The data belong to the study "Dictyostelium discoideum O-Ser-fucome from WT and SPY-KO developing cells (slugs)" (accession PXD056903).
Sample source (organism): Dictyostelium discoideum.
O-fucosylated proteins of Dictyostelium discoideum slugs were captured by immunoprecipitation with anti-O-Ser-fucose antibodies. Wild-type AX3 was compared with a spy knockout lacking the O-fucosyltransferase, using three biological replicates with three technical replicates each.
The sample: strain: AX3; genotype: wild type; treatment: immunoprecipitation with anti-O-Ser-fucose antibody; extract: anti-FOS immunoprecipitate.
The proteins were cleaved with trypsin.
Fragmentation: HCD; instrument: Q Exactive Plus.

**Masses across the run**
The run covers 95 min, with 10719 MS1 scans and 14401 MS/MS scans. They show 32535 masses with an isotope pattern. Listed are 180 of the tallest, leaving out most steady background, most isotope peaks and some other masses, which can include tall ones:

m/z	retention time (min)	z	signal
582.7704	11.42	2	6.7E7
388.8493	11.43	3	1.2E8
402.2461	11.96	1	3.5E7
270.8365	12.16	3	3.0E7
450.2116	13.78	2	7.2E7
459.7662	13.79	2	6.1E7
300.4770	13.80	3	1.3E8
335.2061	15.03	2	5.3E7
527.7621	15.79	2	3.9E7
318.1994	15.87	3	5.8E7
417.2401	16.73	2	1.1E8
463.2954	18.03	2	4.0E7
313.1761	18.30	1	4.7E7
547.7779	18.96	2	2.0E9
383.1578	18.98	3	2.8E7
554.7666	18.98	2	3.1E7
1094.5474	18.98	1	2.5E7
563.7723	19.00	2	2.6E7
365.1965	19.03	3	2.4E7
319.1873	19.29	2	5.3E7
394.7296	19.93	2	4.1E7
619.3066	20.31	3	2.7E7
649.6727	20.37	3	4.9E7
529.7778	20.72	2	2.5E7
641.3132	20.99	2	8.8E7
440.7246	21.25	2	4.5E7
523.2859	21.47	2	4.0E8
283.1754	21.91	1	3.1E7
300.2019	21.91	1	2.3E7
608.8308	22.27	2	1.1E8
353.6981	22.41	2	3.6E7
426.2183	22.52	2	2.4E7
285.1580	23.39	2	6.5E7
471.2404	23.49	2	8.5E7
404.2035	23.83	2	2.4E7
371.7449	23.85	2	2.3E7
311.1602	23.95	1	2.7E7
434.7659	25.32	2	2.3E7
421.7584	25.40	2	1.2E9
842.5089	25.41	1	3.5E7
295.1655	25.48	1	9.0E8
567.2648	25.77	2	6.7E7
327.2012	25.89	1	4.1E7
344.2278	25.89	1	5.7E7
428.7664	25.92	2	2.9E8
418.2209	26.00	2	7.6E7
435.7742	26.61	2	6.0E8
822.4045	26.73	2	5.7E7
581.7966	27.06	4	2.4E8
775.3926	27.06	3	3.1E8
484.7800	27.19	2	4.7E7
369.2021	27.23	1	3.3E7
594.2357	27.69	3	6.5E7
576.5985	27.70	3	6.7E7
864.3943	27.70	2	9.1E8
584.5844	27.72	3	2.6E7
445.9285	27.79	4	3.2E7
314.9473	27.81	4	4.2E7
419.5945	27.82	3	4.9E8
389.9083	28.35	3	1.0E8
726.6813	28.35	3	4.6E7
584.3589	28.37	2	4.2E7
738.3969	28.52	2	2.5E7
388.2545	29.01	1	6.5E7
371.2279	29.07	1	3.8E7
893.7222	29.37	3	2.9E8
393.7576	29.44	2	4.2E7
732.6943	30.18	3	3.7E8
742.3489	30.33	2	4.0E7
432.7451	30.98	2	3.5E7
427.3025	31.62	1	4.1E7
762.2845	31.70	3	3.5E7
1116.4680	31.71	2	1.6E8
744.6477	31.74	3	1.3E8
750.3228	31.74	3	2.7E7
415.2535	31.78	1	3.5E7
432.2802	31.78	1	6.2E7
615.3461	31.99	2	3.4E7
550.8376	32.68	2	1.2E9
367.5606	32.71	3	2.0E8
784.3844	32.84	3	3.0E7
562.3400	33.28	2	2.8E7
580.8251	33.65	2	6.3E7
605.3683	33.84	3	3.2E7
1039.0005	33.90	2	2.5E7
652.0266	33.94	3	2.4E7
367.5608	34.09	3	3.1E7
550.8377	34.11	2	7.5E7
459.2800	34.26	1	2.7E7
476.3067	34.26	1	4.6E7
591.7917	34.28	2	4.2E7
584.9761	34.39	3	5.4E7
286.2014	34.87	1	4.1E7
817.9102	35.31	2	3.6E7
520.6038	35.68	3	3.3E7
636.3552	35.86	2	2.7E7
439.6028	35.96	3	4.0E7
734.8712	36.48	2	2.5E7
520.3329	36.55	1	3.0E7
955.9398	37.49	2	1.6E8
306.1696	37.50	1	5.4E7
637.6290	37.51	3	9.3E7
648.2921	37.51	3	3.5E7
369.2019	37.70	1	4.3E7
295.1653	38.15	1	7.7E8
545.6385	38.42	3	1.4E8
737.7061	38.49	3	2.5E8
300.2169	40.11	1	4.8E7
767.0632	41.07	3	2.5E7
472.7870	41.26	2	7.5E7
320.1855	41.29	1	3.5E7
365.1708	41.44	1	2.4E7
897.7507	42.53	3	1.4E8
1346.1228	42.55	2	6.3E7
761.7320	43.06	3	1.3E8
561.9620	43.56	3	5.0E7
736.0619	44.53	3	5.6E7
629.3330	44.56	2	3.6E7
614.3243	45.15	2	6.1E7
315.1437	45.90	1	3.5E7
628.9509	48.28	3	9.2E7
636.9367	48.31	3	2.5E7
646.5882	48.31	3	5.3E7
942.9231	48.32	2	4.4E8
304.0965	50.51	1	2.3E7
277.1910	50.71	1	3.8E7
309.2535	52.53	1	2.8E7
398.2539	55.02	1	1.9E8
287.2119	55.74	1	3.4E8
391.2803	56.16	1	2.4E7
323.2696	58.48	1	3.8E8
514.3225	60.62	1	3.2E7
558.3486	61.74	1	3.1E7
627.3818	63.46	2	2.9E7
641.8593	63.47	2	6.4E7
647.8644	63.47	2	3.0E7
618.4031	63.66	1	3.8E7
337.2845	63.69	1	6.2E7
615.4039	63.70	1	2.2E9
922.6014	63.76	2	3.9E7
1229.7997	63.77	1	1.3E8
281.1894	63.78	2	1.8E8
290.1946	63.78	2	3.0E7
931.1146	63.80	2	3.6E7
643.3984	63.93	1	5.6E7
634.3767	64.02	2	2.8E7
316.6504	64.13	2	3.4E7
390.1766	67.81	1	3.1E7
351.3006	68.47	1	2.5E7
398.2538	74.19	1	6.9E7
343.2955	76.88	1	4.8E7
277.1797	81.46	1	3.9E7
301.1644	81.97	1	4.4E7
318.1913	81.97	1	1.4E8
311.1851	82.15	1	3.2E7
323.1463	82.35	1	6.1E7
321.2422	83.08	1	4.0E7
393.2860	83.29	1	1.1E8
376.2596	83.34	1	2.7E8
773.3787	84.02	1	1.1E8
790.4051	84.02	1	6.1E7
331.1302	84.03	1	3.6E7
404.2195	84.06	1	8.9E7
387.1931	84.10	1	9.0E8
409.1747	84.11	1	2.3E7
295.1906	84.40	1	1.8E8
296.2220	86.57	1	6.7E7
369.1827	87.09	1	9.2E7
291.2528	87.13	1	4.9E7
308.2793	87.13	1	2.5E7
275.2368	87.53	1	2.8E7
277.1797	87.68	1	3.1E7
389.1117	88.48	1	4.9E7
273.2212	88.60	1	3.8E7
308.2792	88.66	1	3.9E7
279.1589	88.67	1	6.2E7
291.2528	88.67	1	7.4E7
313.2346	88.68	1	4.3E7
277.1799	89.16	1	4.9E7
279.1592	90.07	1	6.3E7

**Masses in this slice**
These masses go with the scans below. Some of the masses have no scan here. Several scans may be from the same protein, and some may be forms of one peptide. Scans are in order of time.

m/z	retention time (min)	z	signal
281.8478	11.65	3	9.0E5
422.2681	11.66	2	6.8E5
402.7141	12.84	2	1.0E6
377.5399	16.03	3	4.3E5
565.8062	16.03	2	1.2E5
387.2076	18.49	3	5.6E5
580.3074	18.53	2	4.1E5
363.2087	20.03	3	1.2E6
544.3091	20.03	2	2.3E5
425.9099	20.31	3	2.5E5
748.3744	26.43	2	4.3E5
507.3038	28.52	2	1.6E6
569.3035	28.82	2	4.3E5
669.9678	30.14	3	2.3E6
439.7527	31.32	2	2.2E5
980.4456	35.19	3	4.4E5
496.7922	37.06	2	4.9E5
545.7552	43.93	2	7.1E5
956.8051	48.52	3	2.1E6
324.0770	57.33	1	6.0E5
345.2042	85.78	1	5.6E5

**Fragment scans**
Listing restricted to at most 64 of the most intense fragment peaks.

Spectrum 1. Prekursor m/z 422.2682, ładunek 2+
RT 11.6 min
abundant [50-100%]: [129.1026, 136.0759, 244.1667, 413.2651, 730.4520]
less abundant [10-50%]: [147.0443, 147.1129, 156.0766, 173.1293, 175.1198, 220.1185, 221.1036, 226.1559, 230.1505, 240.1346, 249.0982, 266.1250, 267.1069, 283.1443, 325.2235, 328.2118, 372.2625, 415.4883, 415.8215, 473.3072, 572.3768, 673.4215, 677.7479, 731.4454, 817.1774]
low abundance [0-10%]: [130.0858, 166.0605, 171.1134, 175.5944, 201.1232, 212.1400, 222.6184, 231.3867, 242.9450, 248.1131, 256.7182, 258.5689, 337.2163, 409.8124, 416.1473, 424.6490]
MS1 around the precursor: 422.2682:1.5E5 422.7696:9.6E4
Best match: IGTVTKPK (very strong)
Peak identities:
m/z 129.10: y1-18
m/z 130.09: y1-17
m/z 147.11: y1
m/z 171.11: b2
m/z 226.16: y2-18
m/z 244.17: y2
m/z 328.21: y6-18^2
m/z 337.22: y6^2
m/z 372.26: y3
m/z 413.27: precursor-18^2
m/z 473.31: y4
m/z 572.38: y5
m/z 673.42: y6
m/z 730.45: y7

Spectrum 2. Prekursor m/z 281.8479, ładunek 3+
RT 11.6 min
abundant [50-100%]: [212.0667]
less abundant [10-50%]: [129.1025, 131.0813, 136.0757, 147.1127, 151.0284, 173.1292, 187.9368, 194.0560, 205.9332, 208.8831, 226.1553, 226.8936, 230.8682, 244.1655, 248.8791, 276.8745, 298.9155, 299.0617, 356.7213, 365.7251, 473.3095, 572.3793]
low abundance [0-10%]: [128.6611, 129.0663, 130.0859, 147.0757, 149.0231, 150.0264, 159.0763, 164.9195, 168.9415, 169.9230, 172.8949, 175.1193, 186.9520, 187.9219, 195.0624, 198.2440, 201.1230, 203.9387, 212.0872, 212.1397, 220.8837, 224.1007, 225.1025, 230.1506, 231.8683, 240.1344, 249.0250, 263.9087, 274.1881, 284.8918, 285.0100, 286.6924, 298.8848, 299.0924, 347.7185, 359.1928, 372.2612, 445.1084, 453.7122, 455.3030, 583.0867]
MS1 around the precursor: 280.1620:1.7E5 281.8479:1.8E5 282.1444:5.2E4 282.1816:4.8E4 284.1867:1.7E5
Same neutral mass as scan 1, at another charge and at about the same time. Shared peaks include scan 1's y1, y2, y3, y4 and y5.
Best match: IGTVTKPK (very strong)
Peak identities:
m/z 129.10: y1-18
m/z 130.09: y1-17
m/z 147.11: y1
m/z 226.16: y2-18
m/z 244.17: y2
m/z 286.69: y5^2
m/z 356.72: y7-18^2
m/z 359.19: internal GTVT
m/z 365.73: y7^2
m/z 372.26: y3
m/z 455.30: y4-18
m/z 473.31: y4
m/z 572.38: y5

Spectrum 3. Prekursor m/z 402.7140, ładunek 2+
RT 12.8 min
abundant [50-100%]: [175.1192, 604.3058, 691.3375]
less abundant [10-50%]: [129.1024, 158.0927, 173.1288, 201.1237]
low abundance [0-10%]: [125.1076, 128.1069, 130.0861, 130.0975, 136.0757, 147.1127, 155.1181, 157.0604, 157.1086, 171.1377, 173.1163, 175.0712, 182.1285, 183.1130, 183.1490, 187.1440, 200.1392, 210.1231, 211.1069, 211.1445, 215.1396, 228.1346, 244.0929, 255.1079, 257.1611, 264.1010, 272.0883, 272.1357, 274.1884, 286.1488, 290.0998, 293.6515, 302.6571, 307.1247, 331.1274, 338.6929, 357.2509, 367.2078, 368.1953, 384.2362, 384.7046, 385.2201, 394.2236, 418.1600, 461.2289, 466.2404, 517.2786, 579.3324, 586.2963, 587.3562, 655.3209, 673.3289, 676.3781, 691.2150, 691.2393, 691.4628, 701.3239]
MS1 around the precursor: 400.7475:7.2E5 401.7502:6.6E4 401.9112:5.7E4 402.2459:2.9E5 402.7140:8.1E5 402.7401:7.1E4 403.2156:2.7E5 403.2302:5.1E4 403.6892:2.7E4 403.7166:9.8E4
Best match: ISSDQVR (strong)
Peak identities:
m/z 157.06: internal SS-18
m/z 157.11: y1-18
m/z 158.09: y1-17
m/z 173.13: a2
m/z 175.07: internal SS
m/z 175.12: y1
m/z 183.11: b2-18
m/z 200.14: internal QV-28
m/z 201.12: b2
m/z 228.13: internal QV
m/z 244.09: internal DQ
m/z 257.16: y2-17
m/z 272.09: internal SSD-18
m/z 274.19: y2
m/z 290.10: internal SSD
m/z 293.65: y5-18^2
m/z 302.66: y5^2
m/z 331.13: internal SDQ
m/z 384.24: y3-18
m/z 385.22: y3-17
m/z 418.16: internal SSDQ
m/z 517.28: y4
m/z 586.30: y5-18
m/z 604.31: y5
m/z 673.33: y6-18
m/z 691.34: y6

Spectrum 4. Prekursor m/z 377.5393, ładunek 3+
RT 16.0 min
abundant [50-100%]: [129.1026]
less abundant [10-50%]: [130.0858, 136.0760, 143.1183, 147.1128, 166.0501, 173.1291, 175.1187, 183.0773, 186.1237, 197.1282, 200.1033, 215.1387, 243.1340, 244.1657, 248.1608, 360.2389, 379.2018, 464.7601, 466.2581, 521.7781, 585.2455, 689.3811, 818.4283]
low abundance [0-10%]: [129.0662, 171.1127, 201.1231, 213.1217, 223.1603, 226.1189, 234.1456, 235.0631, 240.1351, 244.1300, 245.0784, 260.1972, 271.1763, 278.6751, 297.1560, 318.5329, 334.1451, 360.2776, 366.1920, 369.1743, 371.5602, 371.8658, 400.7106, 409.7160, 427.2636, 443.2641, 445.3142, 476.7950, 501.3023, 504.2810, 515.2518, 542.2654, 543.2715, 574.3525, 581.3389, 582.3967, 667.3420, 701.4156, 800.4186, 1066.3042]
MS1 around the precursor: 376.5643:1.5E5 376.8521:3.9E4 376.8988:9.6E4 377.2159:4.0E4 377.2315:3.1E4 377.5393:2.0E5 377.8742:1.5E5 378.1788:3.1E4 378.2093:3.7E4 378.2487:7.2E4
Best match: AQIEDEGKIK (very strong)
Peak identities:
m/z 129.10: y1-18
m/z 130.09: y1-17
m/z 147.11: y1
m/z 183.08: b2-17
m/z 200.10: b2
m/z 223.16: y4^2
m/z 260.20: y2
m/z 278.68: y5-18^2
m/z 371.87: precursor-17^3
m/z 400.71: y7-18^2
m/z 409.72: y7^2
m/z 445.31: y4
m/z 466.26: y8^2
m/z 521.78: y9-17^2
m/z 574.35: y5
m/z 689.38: y6
m/z 800.42: y7-18
m/z 818.43: y7

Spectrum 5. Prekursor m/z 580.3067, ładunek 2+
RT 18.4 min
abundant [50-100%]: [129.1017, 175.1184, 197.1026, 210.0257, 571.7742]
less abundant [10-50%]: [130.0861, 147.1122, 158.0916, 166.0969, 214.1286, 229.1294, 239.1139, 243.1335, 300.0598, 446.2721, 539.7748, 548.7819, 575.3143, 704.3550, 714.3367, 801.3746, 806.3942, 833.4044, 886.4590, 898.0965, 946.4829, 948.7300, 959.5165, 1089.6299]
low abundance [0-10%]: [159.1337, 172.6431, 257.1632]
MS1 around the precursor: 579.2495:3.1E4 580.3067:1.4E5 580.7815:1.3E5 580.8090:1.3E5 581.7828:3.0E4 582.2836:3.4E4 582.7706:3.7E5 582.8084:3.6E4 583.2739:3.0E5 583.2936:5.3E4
Best match: GRLEEESIAR (very strong)
Peak identities:
m/z 158.09: y1-17
m/z 175.12: y1
m/z 197.10: b2-17
m/z 214.13: b2
m/z 229.13: y2-17
m/z 243.13: internal LE
m/z 446.27: y4
m/z 575.31: y5
m/z 704.36: y6
m/z 714.34: b6
m/z 801.37: b7
m/z 833.40: y7
m/z 946.48: y8

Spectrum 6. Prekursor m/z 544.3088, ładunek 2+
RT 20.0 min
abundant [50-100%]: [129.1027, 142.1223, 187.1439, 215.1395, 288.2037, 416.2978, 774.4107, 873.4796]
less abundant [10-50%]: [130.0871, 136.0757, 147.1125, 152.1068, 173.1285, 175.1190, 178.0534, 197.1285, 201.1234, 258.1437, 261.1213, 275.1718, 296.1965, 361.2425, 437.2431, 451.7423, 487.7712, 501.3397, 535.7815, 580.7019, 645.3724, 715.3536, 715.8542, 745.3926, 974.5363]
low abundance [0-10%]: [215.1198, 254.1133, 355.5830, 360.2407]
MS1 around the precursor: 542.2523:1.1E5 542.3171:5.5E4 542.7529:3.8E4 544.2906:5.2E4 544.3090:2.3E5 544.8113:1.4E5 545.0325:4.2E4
Best match: LTVENDLRK (very strong)
Peak identities:
m/z 129.10: y1-18
m/z 130.09: y1-17
m/z 147.11: y1
m/z 173.13: internal TV-28
m/z 187.14: a2
m/z 197.13: b2-18
m/z 201.12: internal TV
m/z 215.14: b2
m/z 296.20: b3-18
m/z 416.30: y3
m/z 437.24: y7^2
m/z 487.77: y8^2
m/z 645.37: y5
m/z 774.41: y6
m/z 873.48: y7
m/z 974.54: y8

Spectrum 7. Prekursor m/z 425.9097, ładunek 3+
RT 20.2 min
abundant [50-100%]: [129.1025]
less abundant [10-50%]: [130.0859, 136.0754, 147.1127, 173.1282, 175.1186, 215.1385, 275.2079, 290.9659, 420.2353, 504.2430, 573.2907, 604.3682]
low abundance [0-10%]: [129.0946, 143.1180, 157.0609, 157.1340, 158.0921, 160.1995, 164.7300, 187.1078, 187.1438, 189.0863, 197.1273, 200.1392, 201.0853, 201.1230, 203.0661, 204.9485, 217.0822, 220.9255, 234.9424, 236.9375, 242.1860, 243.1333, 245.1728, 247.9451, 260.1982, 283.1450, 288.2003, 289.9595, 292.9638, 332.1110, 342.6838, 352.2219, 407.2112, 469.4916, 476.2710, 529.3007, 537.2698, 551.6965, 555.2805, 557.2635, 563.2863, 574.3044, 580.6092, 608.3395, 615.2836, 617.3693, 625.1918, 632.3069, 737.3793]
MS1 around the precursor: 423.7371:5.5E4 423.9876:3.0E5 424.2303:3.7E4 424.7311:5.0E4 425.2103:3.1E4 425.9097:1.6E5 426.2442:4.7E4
Best match: KLTDDVDTLKK (very strong)
Peak identities:
m/z 129.10: y1-18
m/z 130.09: y1-17
m/z 147.11: y1
m/z 242.19: b2
m/z 245.17: y4^2
m/z 275.21: y2
m/z 332.11: internal TDD
m/z 352.22: y6^2
m/z 420.24: precursor-17^3
m/z 555.28: b5-18
m/z 573.29: b5
m/z 574.30: y10^2
m/z 604.37: y5

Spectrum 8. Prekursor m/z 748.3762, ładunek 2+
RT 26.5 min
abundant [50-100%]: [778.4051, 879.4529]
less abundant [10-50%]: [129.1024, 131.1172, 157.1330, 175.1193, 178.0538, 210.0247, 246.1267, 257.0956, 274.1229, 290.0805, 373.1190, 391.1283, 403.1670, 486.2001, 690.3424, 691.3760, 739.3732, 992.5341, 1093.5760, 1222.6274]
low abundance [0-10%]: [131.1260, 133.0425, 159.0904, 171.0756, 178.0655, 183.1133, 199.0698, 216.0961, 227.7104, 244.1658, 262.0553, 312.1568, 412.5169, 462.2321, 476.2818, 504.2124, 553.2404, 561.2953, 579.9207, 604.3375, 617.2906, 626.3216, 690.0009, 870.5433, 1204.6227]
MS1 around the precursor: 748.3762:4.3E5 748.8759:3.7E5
Best match: IC[+57.0215]ETLTSSQTSIR (very strong)
Peak identities:
m/z 133.04: imm C(cam)
m/z 175.12: y1
m/z 216.10: internal SQ
m/z 246.13: a2
m/z 274.12: b2
m/z 290.08: internal C[+57.0215]E
m/z 373.12: internal C[+57.0215]ET-18
m/z 391.13: internal C[+57.0215]ET
m/z 403.17: b3
m/z 476.28: y4
m/z 486.20: b4-18
m/z 504.21: b4
m/z 604.34: y5
m/z 617.29: b5
m/z 691.38: y6
m/z 739.37: precursor-18^2
m/z 778.41: y7
m/z 879.45: y8
m/z 992.53: y9
m/z 1093.58: y10
m/z 1204.62: y11-18
m/z 1222.63: y11

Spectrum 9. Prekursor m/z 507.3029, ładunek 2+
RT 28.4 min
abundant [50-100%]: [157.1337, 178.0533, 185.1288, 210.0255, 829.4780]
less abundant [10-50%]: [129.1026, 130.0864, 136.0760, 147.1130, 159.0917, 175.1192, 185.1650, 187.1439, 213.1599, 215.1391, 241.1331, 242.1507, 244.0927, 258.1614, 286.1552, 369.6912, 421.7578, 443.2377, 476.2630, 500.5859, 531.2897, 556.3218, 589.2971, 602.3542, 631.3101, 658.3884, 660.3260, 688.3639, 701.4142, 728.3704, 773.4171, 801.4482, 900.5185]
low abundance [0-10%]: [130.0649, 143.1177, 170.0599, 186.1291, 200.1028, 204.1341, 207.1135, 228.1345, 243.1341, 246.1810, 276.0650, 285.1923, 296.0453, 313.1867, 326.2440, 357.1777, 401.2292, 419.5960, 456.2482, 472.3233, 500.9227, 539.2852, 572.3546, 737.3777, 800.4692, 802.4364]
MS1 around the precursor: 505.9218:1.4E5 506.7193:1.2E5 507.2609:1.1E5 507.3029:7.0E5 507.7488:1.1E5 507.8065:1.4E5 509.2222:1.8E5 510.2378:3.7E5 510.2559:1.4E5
Best match: LAGAVNELVK (strong)
Peak identities:
m/z 129.10: y1-18
m/z 130.09: y1-17
m/z 147.11: y1
m/z 157.13: a2
m/z 185.13: b2
m/z 200.10: internal AGA
m/z 228.13: internal GAV
m/z 242.15: b3
m/z 246.18: y2
m/z 285.19: a4
m/z 313.19: b4
m/z 357.18: internal NEL
m/z 456.25: internal VNEL
m/z 602.35: y5
m/z 701.41: y6
m/z 829.48: y8
m/z 900.52: y9
Likely also present: LVIVGDGGVGK, 2+, precursor 507.30. Ions: y2 204.13, b2 213.16, b3 326.24, y7 589.30, y8 688.36, y9 801.45

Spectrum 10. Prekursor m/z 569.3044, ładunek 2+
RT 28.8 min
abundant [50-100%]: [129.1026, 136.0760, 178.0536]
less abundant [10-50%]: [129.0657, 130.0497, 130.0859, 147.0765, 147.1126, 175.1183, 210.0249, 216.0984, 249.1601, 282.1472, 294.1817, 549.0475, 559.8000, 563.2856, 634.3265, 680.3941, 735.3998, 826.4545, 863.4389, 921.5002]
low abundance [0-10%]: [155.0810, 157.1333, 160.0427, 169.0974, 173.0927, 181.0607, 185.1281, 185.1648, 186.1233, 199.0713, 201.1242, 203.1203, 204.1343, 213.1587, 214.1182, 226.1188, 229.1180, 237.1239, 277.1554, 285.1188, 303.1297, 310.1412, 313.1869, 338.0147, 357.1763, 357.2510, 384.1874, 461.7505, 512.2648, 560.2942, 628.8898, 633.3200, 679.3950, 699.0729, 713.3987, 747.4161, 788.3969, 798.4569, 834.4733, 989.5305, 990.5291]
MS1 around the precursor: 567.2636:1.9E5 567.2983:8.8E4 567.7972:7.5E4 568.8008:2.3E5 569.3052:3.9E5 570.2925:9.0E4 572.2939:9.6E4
Best match: TNSVGGVVEFK as its M+1 isotope (very strong)
Peak identities:
m/z 129.10: y1-18
m/z 130.09: y1-17
m/z 147.11: y1
m/z 199.07: b2-17
m/z 214.12: internal VGG
m/z 216.10: b2
m/z 277.16: y2-17
m/z 285.12: b3-18
m/z 294.18: y2
m/z 303.13: b3
m/z 313.19: internal VGGV
m/z 384.19: b4-18
m/z 559.80: precursor-18^2
m/z 560.29: precursor-17^2
m/z 735.40: y7
m/z 834.47: y8
m/z 921.50: y9

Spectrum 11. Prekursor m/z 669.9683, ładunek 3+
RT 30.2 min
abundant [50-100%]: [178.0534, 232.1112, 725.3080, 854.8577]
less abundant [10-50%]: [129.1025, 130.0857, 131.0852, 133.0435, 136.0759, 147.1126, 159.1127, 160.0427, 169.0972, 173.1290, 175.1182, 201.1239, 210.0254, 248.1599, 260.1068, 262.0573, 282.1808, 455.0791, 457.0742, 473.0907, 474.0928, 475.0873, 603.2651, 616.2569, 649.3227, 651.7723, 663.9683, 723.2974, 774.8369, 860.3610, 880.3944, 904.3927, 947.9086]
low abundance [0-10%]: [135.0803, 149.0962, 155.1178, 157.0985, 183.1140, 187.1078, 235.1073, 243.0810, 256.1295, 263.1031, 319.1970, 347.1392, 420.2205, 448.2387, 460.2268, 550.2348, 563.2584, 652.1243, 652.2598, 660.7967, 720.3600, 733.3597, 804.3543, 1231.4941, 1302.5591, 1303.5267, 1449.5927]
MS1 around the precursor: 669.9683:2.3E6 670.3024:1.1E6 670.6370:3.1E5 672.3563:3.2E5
Best match: LSVC[+57.0215]VFADQQHC[+57.0215]DEATK (very strong)
Peak identities:
m/z 129.10: y1-18
m/z 130.09: y1-17
m/z 133.04: imm C(cam)
m/z 147.11: y1
m/z 159.11: internal SV-28
m/z 169.10: internal SV-18
m/z 173.13: a2
m/z 183.11: b2-18
m/z 187.11: internal SV
m/z 201.12: b2
m/z 232.11: internal VC[+57.0215]-28
m/z 248.16: y2
m/z 260.11: internal VC[+57.0215]
m/z 282.18: b3-18
m/z 319.20: y3
m/z 347.14: internal SVC[+57.0215]
m/z 448.24: y4
m/z 460.23: b4
m/z 550.23: y9-17^2
m/z 563.26: y5
m/z 603.27: y15^3
m/z 616.26: y10^2
m/z 651.77: y11^2
m/z 663.97: precursor-18^3
m/z 723.30: y6
m/z 725.31: y12^2
m/z 774.84: y13^2
m/z 854.86: y14^2
m/z 860.36: y7
m/z 904.39: y15^2
m/z 947.91: y16^2
m/z 1231.49: y10
m/z 1302.56: y11
m/z 1449.59: y12

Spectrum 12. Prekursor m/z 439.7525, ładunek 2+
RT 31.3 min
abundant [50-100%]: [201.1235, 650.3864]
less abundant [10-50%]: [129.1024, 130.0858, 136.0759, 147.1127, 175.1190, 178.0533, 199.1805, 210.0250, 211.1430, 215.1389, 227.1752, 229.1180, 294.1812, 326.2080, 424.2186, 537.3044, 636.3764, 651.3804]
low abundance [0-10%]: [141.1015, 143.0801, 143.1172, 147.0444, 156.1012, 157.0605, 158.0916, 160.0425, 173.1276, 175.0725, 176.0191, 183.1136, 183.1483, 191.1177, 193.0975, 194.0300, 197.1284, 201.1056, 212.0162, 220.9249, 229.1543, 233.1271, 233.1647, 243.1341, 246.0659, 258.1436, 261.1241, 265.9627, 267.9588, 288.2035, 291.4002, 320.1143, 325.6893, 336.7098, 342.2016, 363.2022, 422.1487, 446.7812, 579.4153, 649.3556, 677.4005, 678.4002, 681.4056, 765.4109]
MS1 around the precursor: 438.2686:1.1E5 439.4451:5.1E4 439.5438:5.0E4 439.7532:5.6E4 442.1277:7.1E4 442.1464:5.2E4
Best match: LDIDKFK (weak)
Peak identities:
m/z 129.10: y1-18
m/z 130.09: y1-17
m/z 147.11: y1
m/z 201.12: a2
m/z 229.12: b2
m/z 294.18: y2
m/z 342.20: b3
m/z 537.30: y4
m/z 650.39: y5
m/z 765.41: y6

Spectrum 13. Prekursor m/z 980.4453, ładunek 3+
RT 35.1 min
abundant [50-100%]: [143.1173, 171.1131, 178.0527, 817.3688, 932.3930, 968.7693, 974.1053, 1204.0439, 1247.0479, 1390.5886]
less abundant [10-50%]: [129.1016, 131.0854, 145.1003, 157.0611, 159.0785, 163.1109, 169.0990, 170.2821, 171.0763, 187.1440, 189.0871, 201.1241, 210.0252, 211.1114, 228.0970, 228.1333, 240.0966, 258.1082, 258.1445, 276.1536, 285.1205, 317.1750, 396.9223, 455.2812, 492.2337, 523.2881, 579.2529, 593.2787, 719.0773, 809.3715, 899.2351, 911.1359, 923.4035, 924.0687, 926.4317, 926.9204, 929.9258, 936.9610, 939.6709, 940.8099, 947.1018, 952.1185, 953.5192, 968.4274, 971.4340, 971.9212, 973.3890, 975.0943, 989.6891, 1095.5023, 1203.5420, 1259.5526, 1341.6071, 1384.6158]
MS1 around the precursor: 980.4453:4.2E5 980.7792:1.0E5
Best match: VASSTSSENLVDSASIMNNVDSHTSEEK as its M+1 isotope (strong)
Peak identities:
m/z 129.10: y1-18
m/z 143.12: a2
m/z 171.08: internal ST-18
m/z 171.11: b2
m/z 189.09: internal ST
m/z 201.12: internal SI
m/z 228.13: internal NL
m/z 258.14: b3
m/z 276.15: y2
m/z 492.23: y4
m/z 593.28: y5
m/z 817.37: y7
m/z 923.40: y17-18^2
m/z 932.39: y8
m/z 974.11: precursor-18^3
m/z 1095.50: y20^2
m/z 1203.54: y22^2
m/z 1204.04: y22^2 M+1
m/z 1247.05: y23^2
m/z 1259.55: y11
m/z 1384.62: y26^2
m/z 1390.59: y12

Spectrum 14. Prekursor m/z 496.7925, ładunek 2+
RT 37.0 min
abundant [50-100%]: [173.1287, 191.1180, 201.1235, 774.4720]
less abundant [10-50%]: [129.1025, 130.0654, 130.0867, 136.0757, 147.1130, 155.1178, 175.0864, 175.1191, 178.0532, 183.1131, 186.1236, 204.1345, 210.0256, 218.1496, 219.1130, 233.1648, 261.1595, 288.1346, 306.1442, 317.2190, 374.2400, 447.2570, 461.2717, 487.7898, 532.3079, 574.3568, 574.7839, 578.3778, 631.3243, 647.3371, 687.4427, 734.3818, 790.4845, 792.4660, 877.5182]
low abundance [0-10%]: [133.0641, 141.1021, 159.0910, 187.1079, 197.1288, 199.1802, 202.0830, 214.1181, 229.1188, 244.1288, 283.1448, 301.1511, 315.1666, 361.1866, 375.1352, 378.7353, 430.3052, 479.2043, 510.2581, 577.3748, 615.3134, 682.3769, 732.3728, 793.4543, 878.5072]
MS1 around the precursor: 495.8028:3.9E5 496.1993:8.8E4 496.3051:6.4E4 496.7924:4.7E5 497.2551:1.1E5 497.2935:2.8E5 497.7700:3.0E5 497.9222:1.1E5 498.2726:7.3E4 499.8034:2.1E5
Best match: AFSILSGVAK (very strong)
Peak identities:
m/z 129.10: y1-18
m/z 130.09: y1-17
m/z 147.11: y1
m/z 191.12: a2
m/z 201.12: y2-17
m/z 218.15: y2
m/z 219.11: b2
m/z 244.13: internal SGV
m/z 288.13: b3-18
m/z 306.14: b3
m/z 317.22: y3
m/z 374.24: y4
m/z 378.74: y8-18^2
m/z 461.27: y5
m/z 487.79: precursor-18^2
m/z 532.31: b5
m/z 574.36: y6
m/z 687.44: y7
m/z 774.47: y8
Likely also present: LSNVFIIGK, 2+, precursor 495.80. Ions: y2 204.13, b3 315.17, y4 430.31, y5 577.37, y7 790.48, y8 877.52

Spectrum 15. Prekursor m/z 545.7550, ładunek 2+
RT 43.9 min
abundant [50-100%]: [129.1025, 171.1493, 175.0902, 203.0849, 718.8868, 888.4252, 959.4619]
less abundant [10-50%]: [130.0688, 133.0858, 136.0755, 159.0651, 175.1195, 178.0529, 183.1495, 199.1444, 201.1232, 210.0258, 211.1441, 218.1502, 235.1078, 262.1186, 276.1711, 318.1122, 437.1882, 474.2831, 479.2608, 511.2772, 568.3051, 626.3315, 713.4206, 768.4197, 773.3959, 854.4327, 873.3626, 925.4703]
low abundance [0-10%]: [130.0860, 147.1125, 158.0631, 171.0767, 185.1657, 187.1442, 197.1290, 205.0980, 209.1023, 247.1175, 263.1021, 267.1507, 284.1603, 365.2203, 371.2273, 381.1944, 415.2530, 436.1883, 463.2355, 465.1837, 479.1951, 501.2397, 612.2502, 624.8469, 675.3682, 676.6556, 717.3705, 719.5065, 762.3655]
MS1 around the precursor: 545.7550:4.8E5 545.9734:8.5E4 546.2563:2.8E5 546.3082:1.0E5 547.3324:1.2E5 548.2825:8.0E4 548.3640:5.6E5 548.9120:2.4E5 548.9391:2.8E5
Best match: MADFFGGFKA (very strong)
Peak identities:
m/z 175.09: a2
m/z 201.12: y2-17
m/z 203.08: b2
m/z 218.15: y2
m/z 262.12: internal FGG
m/z 318.11: b3
m/z 365.22: y3
m/z 437.19: a4
m/z 465.18: b4
m/z 479.26: y5
m/z 612.25: b5
m/z 626.33: y6
m/z 773.40: y7
m/z 873.36: b8
m/z 888.43: y8
m/z 959.46: y9

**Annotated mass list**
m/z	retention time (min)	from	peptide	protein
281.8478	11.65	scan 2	IGTVTKPK	rpl10a
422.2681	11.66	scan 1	IGTVTKPK	rpl10a
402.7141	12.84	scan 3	ISSDQVR	rpl10a
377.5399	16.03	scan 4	AQIEDEGKIK	mhcA
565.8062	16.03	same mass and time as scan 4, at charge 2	AQIEDEGKIK	mhcA
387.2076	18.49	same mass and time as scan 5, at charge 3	GRLEEESIAR	mhcA
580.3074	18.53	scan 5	GRLEEESIAR	mhcA
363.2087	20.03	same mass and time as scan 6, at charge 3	LTVENDLRK	mhcA
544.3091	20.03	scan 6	LTVENDLRK	mhcA
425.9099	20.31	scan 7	KLTDDVDTLKK	mhcA
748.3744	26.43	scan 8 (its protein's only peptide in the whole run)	IC[+57.0215]ETLTSSQTSIR	gppA (rests on one peptide)
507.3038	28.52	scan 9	LAGAVNELVK	dct
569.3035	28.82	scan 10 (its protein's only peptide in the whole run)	TNSVGGVVEFK as its M+1 isotope	gppA (rests on one peptide)
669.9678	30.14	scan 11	LSVC[+57.0215]VFADQQHC[+57.0215]DEATK	rpl10a
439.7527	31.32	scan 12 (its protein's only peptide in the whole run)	LDIDKFK (uncertain)	ORF425 (Q23890), if the peptide is right (rests on one peptide)
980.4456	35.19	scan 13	VASSTSSENLVDSASIMNNVDSHTSEEK as its M+1 isotope	dct
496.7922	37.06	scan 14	AFSILSGVAK	DDB_G0281733
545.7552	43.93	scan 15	MADFFGGFKA	mhcA
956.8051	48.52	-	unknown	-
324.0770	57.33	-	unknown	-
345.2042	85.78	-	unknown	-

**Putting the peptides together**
- Scans 1, 2, 3 and 11: 3 peptides of Large ribosomal subunit protein uL1 (rpl10a, Q86L05). These scans cover residues 4-10 and 54-78 of its 217 residues.
- Scans 4, 5, 6, 7 and 15: 5 peptides of Myosin-2 heavy chain (mhcA, P08799). These scans cover residues 1759-1769, 1881-1890, 1965-1974, 2059-2067 and 2107-2116 of its 2116 residues.
- Scans 8 and 10: 2 peptides of Glycoprotein gp100 (gppA, Q06885). These scans cover residues 262-272 and 291-303 of its 544 residues.
- Scans 9 and 13: 2 peptides of Dynacortin (dct, Q9NHF6). These scans cover residues 157-184 and 318-327 of its 354 residues.